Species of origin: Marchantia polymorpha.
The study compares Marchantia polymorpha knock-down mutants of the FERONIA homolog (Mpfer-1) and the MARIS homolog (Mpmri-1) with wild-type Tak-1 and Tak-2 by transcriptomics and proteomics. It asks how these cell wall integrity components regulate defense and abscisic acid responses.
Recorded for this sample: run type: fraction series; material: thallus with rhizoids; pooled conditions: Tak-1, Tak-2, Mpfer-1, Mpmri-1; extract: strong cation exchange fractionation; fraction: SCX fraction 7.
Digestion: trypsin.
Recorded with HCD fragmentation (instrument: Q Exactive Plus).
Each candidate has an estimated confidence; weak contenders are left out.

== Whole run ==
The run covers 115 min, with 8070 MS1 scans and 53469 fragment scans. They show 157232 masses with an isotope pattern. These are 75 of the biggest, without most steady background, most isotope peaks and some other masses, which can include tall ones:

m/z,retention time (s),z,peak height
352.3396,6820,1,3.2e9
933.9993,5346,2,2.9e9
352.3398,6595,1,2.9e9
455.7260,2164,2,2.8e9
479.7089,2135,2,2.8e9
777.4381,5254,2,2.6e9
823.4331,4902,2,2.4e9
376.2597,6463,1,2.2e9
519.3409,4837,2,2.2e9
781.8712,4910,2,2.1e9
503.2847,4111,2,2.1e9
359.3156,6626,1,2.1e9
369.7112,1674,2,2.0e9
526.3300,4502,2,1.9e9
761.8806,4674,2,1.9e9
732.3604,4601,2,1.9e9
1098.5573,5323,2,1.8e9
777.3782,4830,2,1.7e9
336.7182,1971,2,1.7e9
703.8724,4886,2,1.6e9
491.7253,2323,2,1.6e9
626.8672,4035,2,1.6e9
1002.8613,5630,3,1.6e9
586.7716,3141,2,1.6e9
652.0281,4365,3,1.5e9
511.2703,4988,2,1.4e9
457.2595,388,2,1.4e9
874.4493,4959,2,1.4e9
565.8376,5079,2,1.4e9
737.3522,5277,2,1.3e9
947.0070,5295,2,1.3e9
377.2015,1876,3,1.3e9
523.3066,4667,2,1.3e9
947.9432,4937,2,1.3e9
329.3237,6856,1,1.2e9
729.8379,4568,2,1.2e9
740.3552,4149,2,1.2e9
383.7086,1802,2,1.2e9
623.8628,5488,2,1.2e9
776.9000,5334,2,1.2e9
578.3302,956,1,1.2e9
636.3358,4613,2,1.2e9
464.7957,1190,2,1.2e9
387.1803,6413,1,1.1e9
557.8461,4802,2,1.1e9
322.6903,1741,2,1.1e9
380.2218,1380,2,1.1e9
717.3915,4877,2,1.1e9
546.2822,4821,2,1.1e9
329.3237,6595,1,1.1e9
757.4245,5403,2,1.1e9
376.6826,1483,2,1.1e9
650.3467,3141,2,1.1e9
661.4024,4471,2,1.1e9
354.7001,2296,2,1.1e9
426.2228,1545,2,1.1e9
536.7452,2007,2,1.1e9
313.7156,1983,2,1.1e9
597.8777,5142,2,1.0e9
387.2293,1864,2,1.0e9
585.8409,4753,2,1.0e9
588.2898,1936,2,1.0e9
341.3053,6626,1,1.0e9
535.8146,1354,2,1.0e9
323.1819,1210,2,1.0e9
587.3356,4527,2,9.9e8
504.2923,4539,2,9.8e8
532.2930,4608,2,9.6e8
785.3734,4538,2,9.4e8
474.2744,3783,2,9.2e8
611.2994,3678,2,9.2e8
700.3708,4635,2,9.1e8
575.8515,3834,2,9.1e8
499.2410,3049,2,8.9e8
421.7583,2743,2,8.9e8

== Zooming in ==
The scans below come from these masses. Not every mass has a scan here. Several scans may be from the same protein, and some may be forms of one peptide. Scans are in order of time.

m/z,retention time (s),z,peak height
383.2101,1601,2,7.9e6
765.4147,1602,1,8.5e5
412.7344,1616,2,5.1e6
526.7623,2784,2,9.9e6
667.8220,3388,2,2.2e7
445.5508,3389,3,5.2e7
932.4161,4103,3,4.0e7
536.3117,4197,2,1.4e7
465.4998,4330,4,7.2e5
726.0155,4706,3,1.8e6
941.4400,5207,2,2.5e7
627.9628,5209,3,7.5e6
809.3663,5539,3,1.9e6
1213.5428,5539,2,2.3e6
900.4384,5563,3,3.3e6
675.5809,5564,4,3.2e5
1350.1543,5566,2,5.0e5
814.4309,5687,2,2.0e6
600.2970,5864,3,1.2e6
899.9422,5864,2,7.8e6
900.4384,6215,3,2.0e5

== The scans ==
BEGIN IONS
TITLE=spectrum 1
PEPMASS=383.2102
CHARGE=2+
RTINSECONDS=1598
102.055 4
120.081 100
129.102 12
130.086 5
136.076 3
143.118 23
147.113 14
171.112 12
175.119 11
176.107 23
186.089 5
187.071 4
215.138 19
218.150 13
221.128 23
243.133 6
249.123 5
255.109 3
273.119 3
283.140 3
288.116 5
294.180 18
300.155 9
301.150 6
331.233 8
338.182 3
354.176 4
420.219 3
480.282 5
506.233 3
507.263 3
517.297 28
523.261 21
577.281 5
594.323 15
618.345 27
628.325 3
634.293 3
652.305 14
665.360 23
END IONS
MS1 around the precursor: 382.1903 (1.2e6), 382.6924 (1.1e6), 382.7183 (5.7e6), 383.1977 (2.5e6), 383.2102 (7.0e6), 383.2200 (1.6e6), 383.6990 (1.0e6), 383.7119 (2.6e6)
Peptide call: FTGELAK
Probability correct: 90%
Identified fragments: 147.113 (y(1) +K) | 218.150 (y(2) +A) | 331.233 (y(3) +L) | 517.297 (y(5) +GE) | 618.345 (y(6) +T) | 249.123 (b(2) +FT) | 129.102 (y(1)-H2O) | 130.086 (y(1)-NH3) | 221.128 (a(2)) | 187.071 (GE internal) | 215.138 (EL-CO internal) | 243.133 (EL internal) | 288.116 (TGE internal) | 300.155 (GEL internal) | 102.055 (immonium E) | 120.081 (immonium F)

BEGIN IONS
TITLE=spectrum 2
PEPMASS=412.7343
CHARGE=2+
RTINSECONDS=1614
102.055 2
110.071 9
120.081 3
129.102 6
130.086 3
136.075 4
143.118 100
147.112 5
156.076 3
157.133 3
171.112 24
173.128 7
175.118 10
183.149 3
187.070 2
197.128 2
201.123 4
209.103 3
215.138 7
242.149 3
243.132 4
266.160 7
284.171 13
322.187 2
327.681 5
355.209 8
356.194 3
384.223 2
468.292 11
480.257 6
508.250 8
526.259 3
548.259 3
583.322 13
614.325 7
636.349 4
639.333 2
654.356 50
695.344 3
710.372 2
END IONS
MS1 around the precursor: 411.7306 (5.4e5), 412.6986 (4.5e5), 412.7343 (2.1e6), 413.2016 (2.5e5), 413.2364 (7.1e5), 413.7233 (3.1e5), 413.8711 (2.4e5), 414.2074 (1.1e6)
Peptide call: GIADIAHK
Probability correct: 99%
Identified fragments: 147.112 (y(1) +K) | 284.171 (y(2) +H) | 355.209 (y(3) +A) | 468.292 (y(4) +I) | 583.322 (y(5) +D) | 654.356 (y(6) +A) | 327.681 (y(6)(2+)) | 384.223 (y(7)(2+) +I) | 171.112 (b(2) +GI) | 242.149 (b(3) +A) | 129.102 (y(1)-H2O) | 130.086 (y(1)-NH3) | 266.160 (y(2)-H2O) | 636.349 (y(6)-H2O) | 143.118 (a(2)) | 187.070 (AD internal) | 209.103 (AH internal) | 322.187 (IAH internal) | 110.071 (immonium H)

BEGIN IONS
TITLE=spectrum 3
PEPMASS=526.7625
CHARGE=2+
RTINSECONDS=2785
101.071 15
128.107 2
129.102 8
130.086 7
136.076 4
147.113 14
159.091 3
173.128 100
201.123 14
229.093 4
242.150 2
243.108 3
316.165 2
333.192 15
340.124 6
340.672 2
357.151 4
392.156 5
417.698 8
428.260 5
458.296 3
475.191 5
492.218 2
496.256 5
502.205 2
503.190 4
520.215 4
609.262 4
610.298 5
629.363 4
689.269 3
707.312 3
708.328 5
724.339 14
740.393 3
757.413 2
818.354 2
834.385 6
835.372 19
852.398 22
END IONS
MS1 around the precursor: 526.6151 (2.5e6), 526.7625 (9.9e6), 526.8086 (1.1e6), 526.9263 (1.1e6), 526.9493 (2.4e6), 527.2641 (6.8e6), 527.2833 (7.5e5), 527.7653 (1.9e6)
Peptide call: SLQNNYWK
Probability correct: 99%
Identified fragments: 147.113 (y(1) +K) | 333.192 (y(2) +W) | 496.256 (y(3) +Y) | 610.298 (y(4) +N) | 724.339 (y(5) +N) | 852.398 (y(6) +Q) | 201.123 (b(2) +SL) | 129.102 (y(1)-H2O) | 130.086 (y(1)-NH3) | 316.165 (y(2)-NH3) | 707.312 (y(5)-NH3) | 835.372 (y(6)-NH3) | 173.128 (a(2)) | 229.093 (NN internal) | 242.150 (LQ internal) | 243.108 (QN internal) | 357.151 (QNN internal) | 392.156 (NNY internal) | 520.215 (QNNY internal) | 101.071 (immonium Q) | 136.076 (immonium Y) | 159.091 (immonium W)
Likely also present: VAGHEDVLQGNPTLK [z=3] - 458.296 (y(4)) | 609.262 (b(6)) | 629.363 (y(6)) | 708.328 (b(7))

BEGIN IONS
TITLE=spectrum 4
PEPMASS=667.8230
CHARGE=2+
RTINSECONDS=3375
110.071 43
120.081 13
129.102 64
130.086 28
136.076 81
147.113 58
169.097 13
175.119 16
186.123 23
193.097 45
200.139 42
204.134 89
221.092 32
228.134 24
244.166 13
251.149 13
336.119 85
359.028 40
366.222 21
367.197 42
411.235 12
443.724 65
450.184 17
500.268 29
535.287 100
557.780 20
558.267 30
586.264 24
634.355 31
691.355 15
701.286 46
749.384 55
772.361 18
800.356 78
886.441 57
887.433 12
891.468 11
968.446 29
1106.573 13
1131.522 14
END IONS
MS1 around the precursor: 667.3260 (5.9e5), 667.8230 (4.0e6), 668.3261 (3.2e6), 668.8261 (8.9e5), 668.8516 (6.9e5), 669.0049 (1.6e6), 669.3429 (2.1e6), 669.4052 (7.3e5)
Peptide call: GYDLHDVPAYGK
Probability correct: 99%
Identified fragments: 147.113 (y(1) +K) | 204.134 (y(2) +G) | 367.197 (y(3) +Y) | 535.287 (y(5) +PA) | 634.355 (y(6) +V) | 749.384 (y(7) +D) | 886.441 (y(8) +H) | 443.724 (y(8)(2+)) | 500.268 (y(9)(2+) +L) | 557.780 (y(10)(2+) +D) | 221.092 (b(2) +GY) | 336.119 (b(3) +D) | 586.264 (b(5) +LH) | 701.286 (b(6) +D) | 800.356 (b(7) +V) | 968.446 (b(9) +PA) | 129.102 (y(1)-H2O) | 130.086 (y(1)-NH3) | 186.123 (y(2)-H2O) | 193.097 (a(2)) | 558.267 (a(5)) | 772.361 (a(7)) | 169.097 (PA internal) | 251.149 (LH internal) | 110.071 (immonium H) | 136.076 (immonium Y)

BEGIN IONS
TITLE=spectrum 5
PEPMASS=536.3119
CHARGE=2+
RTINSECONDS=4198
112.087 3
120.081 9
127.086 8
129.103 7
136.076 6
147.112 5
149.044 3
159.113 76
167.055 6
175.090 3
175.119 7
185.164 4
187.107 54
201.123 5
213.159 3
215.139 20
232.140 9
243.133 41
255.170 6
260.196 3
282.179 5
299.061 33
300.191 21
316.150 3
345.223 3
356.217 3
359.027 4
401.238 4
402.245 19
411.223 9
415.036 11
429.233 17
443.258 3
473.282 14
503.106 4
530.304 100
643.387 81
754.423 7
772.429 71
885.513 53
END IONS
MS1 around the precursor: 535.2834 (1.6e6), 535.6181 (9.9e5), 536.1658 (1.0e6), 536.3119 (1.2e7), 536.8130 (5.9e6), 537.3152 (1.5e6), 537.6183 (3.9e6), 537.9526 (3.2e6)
Peptide call: SVIELGAGIGR
Probability correct: 99%
Identified fragments: 175.119 (y(1) +R) | 232.140 (y(2) +G) | 345.223 (y(3) +I) | 402.245 (y(4) +G) | 473.282 (y(5) +A) | 530.304 (y(6) +G) | 643.387 (y(7) +L) | 772.429 (y(8) +E) | 885.513 (y(9) +I) | 443.258 (y(9)(2+)) | 187.107 (b(2) +SV) | 300.191 (b(3) +I) | 429.233 (b(4) +E) | 754.423 (y(8)-H2O) | 282.179 (b(3)-H2O) | 411.223 (b(4)-H2O) | 159.113 (a(2)) | 401.238 (a(4)) | 185.164 (VI-CO internal) | 213.159 (VI internal) | 215.139 (IE-CO internal) | 243.133 (IE internal) | 356.217 (IEL internal) | 112.087 (immonium R-NH3)

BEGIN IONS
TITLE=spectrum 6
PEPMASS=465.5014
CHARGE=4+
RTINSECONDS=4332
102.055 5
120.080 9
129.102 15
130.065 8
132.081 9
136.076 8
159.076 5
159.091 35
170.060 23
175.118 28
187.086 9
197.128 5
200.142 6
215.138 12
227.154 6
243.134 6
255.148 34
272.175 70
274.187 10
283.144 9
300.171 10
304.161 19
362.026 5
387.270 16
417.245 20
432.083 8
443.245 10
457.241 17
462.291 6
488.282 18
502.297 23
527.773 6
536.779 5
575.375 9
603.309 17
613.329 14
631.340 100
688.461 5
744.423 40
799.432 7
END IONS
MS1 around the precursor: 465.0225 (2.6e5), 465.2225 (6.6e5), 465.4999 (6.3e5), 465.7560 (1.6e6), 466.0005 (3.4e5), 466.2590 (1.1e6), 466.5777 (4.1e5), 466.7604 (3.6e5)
Peptide call: ELKEISKDEIADALER
Probability correct: 90%
Identified fragments: 175.118 (y(1) +R) | 304.161 (y(2) +E) | 417.245 (y(3) +L) | 488.282 (y(4) +A) | 603.309 (y(5) +D) | 243.134 (b(2) +EL) | 536.779 (b(9)(2+)) | 527.773 (b(9)-H2O(2+)) | 102.055 (a(1)) | 215.138 (a(2))

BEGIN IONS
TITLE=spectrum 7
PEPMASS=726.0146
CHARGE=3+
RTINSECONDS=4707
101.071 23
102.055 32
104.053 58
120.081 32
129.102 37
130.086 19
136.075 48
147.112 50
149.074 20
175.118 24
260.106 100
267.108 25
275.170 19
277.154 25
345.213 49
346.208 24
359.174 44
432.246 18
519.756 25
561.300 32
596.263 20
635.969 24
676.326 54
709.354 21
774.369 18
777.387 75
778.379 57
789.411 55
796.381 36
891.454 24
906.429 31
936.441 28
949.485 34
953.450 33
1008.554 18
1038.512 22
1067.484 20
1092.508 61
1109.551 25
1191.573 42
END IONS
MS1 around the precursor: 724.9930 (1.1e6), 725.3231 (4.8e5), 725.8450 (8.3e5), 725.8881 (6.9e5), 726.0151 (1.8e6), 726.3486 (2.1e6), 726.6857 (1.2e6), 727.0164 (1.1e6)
Peptide call: EHTVELSIEAMM[+15.9949]LDSQAQK
Probability correct: 95%
Identified fragments: 147.112 (y(1) +K) | 275.170 (y(2) +Q) | 346.208 (y(3) +A) | 561.300 (y(5) +SQ) | 676.326 (y(6) +D) | 789.411 (y(7) +L) | 936.441 (y(8) +M[+15.9949]) | 1067.484 (y(9) +M) | 267.108 (b(2) +EH) | 596.263 (b(5) +TVE) | 709.354 (b(6) +L) | 796.381 (b(7) +S) | 1038.512 (b(9) +IE) | 519.756 (b(9)(2+)) | 1109.551 (b(10) +A) | 129.102 (y(1)-H2O) | 130.086 (y(1)-NH3) | 778.379 (b(7)-H2O) | 891.454 (b(8)-H2O) | 102.055 (a(1)) | 101.071 (immonium Q) | 104.053 (immonium M)

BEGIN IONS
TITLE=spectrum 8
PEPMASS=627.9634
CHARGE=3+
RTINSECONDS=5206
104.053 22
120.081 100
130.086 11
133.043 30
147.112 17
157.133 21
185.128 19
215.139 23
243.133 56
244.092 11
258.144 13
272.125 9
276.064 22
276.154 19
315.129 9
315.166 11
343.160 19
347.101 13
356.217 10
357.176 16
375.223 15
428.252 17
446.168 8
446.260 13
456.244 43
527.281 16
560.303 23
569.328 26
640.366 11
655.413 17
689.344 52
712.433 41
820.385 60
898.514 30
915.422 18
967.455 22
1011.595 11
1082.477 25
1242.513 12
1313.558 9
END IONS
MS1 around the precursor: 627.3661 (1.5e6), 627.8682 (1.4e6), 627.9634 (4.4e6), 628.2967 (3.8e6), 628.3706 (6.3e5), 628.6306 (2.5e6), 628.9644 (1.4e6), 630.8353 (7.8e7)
Peptide call: IAGDVLAC[+57.0215]DFMENAVEK
Probability correct: 99%
Identified fragments: 147.112 (y(1) +K) | 276.154 (y(2) +E) | 375.223 (y(3) +V) | 446.260 (y(4) +A) | 560.303 (y(5) +N) | 689.344 (y(6) +E) | 820.385 (y(7) +M) | 967.455 (y(8) +F) | 1082.477 (y(9) +D) | 1242.513 (y(10) +C[+57.0215]) | 1313.558 (y(11) +A) | 185.128 (b(2) +IA) | 357.176 (b(4) +GD) | 456.244 (b(5) +V) | 569.328 (b(6) +L) | 640.366 (b(7) +A) | 915.422 (b(9) +C[+57.0215]D) | 130.086 (y(1)-NH3) | 258.144 (y(2)-H2O) | 428.252 (y(4)-H2O) | 157.133 (a(2)) | 244.092 (EN internal) | 272.125 (GDV internal) | 276.064 (C[+57.0215]D internal) | 315.129 (ENA internal) | 343.160 (AGDV internal) | 347.101 (AC[+57.0215]D internal) | 446.168 (MENA internal) | 104.053 (immonium M) | 120.081 (immonium F) | 133.043 (immonium C(cam))

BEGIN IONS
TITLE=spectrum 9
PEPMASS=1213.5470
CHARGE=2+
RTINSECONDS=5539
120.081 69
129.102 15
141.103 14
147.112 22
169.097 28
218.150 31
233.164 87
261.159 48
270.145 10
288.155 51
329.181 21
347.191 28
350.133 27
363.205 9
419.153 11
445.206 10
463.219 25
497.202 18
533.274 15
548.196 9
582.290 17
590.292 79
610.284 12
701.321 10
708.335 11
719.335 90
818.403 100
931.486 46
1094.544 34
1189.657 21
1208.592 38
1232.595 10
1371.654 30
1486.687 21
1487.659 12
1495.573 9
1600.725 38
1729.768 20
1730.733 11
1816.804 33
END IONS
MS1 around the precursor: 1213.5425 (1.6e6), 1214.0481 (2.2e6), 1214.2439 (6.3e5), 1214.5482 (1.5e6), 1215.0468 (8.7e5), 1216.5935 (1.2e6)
Peptide call: FISDFSENDYNYIVEGWEAK
Probability correct: 99%
Identified fragments: 147.112 (y(1) +K) | 218.150 (y(2) +A) | 347.191 (y(3) +E) | 533.274 (y(4) +W) | 590.292 (y(5) +G) | 719.335 (y(6) +E) | 818.403 (y(7) +V) | 931.486 (y(8) +I) | 1094.544 (y(9) +Y) | 1208.592 (y(10) +N) | 1371.654 (y(11) +Y) | 1486.687 (y(12) +D) | 1600.725 (y(13) +N) | 1729.768 (y(14) +E) | 1816.804 (y(15) +S) | 261.159 (b(2) +FI) | 463.219 (b(4) +SD) | 610.284 (b(5) +F) | 129.102 (y(1)-H2O) | 329.181 (y(3)-H2O) | 701.321 (y(6)-H2O) | 445.206 (b(4)-H2O) | 233.164 (a(2)) | 582.290 (a(5)) | 350.133 (SDF internal) | 120.081 (immonium F)

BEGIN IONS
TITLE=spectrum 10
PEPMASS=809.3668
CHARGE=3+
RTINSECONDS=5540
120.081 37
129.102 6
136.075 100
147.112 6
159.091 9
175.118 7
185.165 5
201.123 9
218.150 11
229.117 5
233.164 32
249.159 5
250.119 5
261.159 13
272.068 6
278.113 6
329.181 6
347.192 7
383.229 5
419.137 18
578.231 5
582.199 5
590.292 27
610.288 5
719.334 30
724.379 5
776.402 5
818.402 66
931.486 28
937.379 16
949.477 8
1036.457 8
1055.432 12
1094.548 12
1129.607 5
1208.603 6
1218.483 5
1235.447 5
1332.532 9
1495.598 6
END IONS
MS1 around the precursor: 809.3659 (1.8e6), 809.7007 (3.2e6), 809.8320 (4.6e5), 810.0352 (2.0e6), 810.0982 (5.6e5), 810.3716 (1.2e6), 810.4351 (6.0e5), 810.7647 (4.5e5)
The same neutral mass as scan 9, in a different charge state and at about the same time. The peaks in common include that scan's y(2), y(3), y(5), y(6), y(7), y(8), y(9) and y(10).
Peptide call: FISDFSENDYNYIVEGWEAK
Probability correct: 99%
Identified fragments: 147.112 (y(1) +K) | 218.150 (y(2) +A) | 347.192 (y(3) +E) | 590.292 (y(5) +GW) | 719.334 (y(6) +E) | 818.402 (y(7) +V) | 931.486 (y(8) +I) | 1094.548 (y(9) +Y) | 1208.603 (y(10) +N) | 261.159 (b(2) +FI) | 610.288 (b(5) +SDF) | 1055.432 (b(9)) | 1218.483 (b(10) +Y) | 1332.532 (b(11) +N) | 1495.598 (b(12) +Y) | 129.102 (y(1)-H2O) | 201.123 (y(2)-NH3) | 329.181 (y(3)-H2O) | 233.164 (a(2)) | 229.117 (VE internal) | 250.119 (YN-CO internal) | 278.113 (YN internal) | 120.081 (immonium F) | 136.075 (immonium Y) | 159.091 (immonium W)

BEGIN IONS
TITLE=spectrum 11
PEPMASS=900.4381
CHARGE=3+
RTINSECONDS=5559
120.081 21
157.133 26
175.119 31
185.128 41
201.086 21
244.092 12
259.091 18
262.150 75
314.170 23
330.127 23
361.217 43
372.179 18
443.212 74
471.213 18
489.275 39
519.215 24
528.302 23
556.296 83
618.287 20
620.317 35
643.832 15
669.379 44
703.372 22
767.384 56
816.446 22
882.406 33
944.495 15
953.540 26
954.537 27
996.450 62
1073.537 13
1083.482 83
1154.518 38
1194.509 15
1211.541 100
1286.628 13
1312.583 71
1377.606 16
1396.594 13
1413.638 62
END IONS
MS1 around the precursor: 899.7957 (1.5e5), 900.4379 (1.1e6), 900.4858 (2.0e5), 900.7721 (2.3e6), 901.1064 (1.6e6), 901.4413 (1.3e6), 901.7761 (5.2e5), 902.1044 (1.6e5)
Peptide call: IAEELIFGAENVTTGASNDFMQVSR
Probability correct: 99%
Identified fragments: 175.119 (y(1) +R) | 262.150 (y(2) +S) | 361.217 (y(3) +V) | 489.275 (y(4) +Q) | 620.317 (y(5) +M) | 767.384 (y(6) +F) | 882.406 (y(7) +D) | 996.450 (y(8) +N) | 1083.482 (y(9) +S) | 1154.518 (y(10) +A) | 1211.541 (y(11) +G) | 1312.583 (y(12) +T) | 1413.638 (y(13) +T) | 185.128 (b(2) +IA) | 314.170 (b(3) +E) | 443.212 (b(4) +E) | 556.296 (b(5) +L) | 669.379 (b(6) +I) | 816.446 (b(7) +F) | 944.495 (b(9) +GA) | 1073.537 (b(10) +E) | 1194.509 (y(11)-NH3) | 157.133 (a(2)) | 528.302 (a(5)) | 201.086 (AE internal) | 244.092 (EN internal) | 259.091 (EE internal) | 330.127 (AEE internal) | 120.081 (immonium F)

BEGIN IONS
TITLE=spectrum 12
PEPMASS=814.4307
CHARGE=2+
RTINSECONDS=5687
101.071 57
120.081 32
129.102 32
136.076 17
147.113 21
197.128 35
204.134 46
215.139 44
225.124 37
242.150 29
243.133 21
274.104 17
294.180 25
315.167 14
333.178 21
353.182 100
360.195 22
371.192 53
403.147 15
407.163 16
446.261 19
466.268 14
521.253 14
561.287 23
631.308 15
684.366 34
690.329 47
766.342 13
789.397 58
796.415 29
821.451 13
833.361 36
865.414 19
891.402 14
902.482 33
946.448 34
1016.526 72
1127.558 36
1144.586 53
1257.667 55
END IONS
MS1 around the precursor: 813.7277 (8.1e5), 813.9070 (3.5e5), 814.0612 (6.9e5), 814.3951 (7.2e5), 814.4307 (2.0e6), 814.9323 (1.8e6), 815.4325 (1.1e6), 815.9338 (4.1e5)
Peptide call: ELQLQNLVEDLEGK
Probability correct: 99%
Identified fragments: 147.113 (y(1) +K) | 204.134 (y(2) +G) | 333.178 (y(3) +E) | 446.261 (y(4) +L) | 561.287 (y(5) +D) | 690.329 (y(6) +E) | 789.397 (y(7) +V) | 902.482 (y(8) +L) | 1016.526 (y(9) +N) | 1144.586 (y(10) +Q) | 1257.667 (y(11) +L) | 243.133 (b(2) +EL) | 371.192 (b(3) +Q) | 129.102 (y(1)-H2O) | 315.167 (y(3)-H2O) | 1127.558 (y(10)-NH3) | 684.366 (y(12)-H2O(2+)) | 225.124 (b(2)-H2O) | 353.182 (b(3)-H2O) | 466.268 (b(4)-H2O) | 821.451 (b(7)-H2O) | 215.139 (a(2)) | 242.150 (LQ internal) | 101.071 (immonium Q)
Likely also present: M[+15.9949]LVYQDVITGDELLSDSFSYK [z=3] - 360.195 (b(3)) | 631.308 (y(5)) | 766.342 (b(6)) | 833.361 (y(7)) | 865.414 (b(7)) | 946.448 (y(8))

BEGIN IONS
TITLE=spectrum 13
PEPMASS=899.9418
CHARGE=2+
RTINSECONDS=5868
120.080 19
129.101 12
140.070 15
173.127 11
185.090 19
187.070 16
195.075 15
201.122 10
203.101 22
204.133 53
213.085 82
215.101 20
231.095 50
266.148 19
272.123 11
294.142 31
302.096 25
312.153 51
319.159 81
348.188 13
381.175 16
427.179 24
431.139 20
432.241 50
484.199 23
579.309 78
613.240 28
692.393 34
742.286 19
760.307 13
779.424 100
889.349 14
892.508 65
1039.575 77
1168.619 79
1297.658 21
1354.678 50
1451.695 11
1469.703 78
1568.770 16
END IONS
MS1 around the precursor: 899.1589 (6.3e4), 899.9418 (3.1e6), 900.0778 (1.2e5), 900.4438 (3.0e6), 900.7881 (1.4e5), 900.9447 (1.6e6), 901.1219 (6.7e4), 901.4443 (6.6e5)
Peptide call: ETVDGEEFLSLFIDGK
Probability correct: 99%
Identified fragments: 204.133 (y(2) +GK) | 319.159 (y(3) +D) | 432.241 (y(4) +I) | 579.309 (y(5) +F) | 692.393 (y(6) +L) | 779.424 (y(7) +S) | 892.508 (y(8) +L) | 1039.575 (y(9) +F) | 1168.619 (y(10) +E) | 1297.658 (y(11) +E) | 1354.678 (y(12) +G) | 1469.703 (y(13) +D) | 1568.770 (y(14) +V) | 231.095 (b(2) +ET) | 129.101 (y(1)-H2O) | 1451.695 (y(13)-H2O) | 213.085 (b(2)-H2O) | 312.153 (b(3)-H2O) | 427.179 (b(4)-H2O) | 484.199 (b(5)-H2O) | 613.240 (b(6)-H2O) | 742.286 (b(7)-H2O) | 889.349 (b(8)-H2O) | 203.101 (a(2)) | 173.127 (TV-CO internal) | 187.070 (GE internal) | 201.122 (TV internal) | 215.101 (VD internal) | 272.123 (VDG internal) | 302.096 (DGE internal) | 348.188 (FLS internal) | 431.139 (DGEE internal) | 120.080 (immonium F)

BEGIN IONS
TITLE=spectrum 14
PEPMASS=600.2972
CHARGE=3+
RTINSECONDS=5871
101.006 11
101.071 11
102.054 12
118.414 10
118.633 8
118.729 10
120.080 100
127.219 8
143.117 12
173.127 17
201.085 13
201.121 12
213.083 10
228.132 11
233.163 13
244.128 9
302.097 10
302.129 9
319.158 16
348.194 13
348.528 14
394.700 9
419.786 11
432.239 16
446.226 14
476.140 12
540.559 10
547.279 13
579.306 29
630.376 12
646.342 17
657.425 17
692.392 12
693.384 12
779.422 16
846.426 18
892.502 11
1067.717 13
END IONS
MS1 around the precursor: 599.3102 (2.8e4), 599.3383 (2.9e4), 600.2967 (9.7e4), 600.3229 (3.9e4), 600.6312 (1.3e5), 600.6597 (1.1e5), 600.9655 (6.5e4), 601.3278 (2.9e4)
The same neutral mass as scan 13, at another charge and at about the same time. Recurring here: that scan's y(3), y(4), y(5), y(6), y(7) and y(8).
Peptide call: ETVDGEEFLSLFIDGK
Probability correct: 90%
Identified fragments: 319.158 (y(3) +DGK) | 432.239 (y(4) +I) | 579.306 (y(5) +F) | 692.392 (y(6) +L) | 779.422 (y(7) +S) | 892.502 (y(8) +L) | 302.129 (y(3)-NH3) | 213.083 (b(2)-H2O) | 102.054 (a(1)) | 173.127 (TV-CO internal) | 201.121 (TV internal) | 302.097 (DGE internal) | 120.080 (immonium F)

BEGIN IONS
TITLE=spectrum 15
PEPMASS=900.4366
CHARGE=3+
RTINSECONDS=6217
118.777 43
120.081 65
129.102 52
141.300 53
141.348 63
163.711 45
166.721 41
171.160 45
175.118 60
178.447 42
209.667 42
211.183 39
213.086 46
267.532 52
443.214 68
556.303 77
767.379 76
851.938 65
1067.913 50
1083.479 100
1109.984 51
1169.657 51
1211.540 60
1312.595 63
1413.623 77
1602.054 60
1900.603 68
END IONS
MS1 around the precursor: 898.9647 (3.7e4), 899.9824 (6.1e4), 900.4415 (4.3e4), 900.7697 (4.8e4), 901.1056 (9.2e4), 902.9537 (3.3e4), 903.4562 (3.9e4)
The same precursor as scan 11, but 11 min later. Shared peaks include scan 11's b(4), b(5), y(1), y(6), y(9), y(11), y(12) and y(13).
Peptide call: IAEELIFGAENVTTGASNDFMQVSR
Probability correct: 90%
Identified fragments: 175.118 (y(1) +R) | 767.379 (y(6)) | 1083.479 (y(9) +SND) | 1211.540 (y(11) +GA) | 1312.595 (y(12) +T) | 1413.623 (y(13) +T) | 443.214 (b(4)) | 556.303 (b(5) +L) | 120.081 (immonium F)

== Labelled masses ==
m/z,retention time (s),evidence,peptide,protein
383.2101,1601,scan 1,FTGELAK,phosphoethanolamine N-methyltransferase (A0A176VWV5)
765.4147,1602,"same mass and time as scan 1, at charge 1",FTGELAK,phosphoethanolamine N-methyltransferase (A0A176VWV5)
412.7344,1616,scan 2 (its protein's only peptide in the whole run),GIADIAHK,"Cystathionine beta-lyase, chloroplastic (A0AAF6ALH7) (rests on one peptide)"
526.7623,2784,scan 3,SLQNNYWK,phosphoethanolamine N-methyltransferase (A0A176VWV5)
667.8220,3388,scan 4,GYDLHDVPAYGK,phosphoethanolamine N-methyltransferase (A0A176VWV5)
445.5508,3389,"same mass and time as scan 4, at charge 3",GYDLHDVPAYGK,phosphoethanolamine N-methyltransferase (A0A176VWV5)
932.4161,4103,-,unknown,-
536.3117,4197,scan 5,SVIELGAGIGR,phosphoethanolamine N-methyltransferase (A0A176VWV5)
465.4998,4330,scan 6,ELKEISKDEIADALER,AAA+ ATPase domain-containing protein (A0A176WQF9)
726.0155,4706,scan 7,EHTVELSIEAMM[+15.9949]LDSQAQK,phosphoethanolamine N-methyltransferase (A0A176VWV5)
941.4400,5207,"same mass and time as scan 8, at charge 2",IAGDVLAC[+57.0215]DFMENAVEK,phosphoethanolamine N-methyltransferase (A0A176VWV5)
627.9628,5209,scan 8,IAGDVLAC[+57.0215]DFMENAVEK,phosphoethanolamine N-methyltransferase (A0A176VWV5)
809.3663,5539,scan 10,FISDFSENDYNYIVEGWEAK,phosphoethanolamine N-methyltransferase (A0A176VWV5)
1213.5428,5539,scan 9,FISDFSENDYNYIVEGWEAK,phosphoethanolamine N-methyltransferase (A0A176VWV5)
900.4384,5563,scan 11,IAEELIFGAENVTTGASNDFMQVSR,AAA+ ATPase domain-containing protein (A0A176WQF9)
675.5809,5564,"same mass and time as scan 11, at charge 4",IAEELIFGAENVTTGASNDFMQVSR,AAA+ ATPase domain-containing protein (A0A176WQF9)
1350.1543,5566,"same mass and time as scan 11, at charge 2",IAEELIFGAENVTTGASNDFMQVSR,AAA+ ATPase domain-containing protein (A0A176WQF9)
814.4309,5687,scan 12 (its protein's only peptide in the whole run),ELQLQNLVEDLEGK,Uncharacterized protein (A0A176VML5) (rests on one peptide)
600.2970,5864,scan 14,ETVDGEEFLSLFIDGK,AAA+ ATPase domain-containing protein (A0A176WQF9)
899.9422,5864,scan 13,ETVDGEEFLSLFIDGK,AAA+ ATPase domain-containing protein (A0A176WQF9)
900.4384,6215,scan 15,IAEELIFGAENVTTGASNDFMQVSR,AAA+ ATPase domain-containing protein (A0A176WQF9)

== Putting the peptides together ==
- Scans 1, 3, 4, 5, 7, 8, 9 and 10: 7 peptides of phosphoethanolamine N-methyltransferase (AXG93_4620s1080, A0A176VWV5). These scans cover residues 23-49, 69-103, 420-431 and 468-487 of its 509 residues.
- Scans 6, 11, 13, 14 and 15: 3 peptides of AAA+ ATPase domain-containing protein (AXG93_2528s1390, A0A176WQF9). These scans cover residues 489-504, 590-614 and 698-713 of its 719 residues.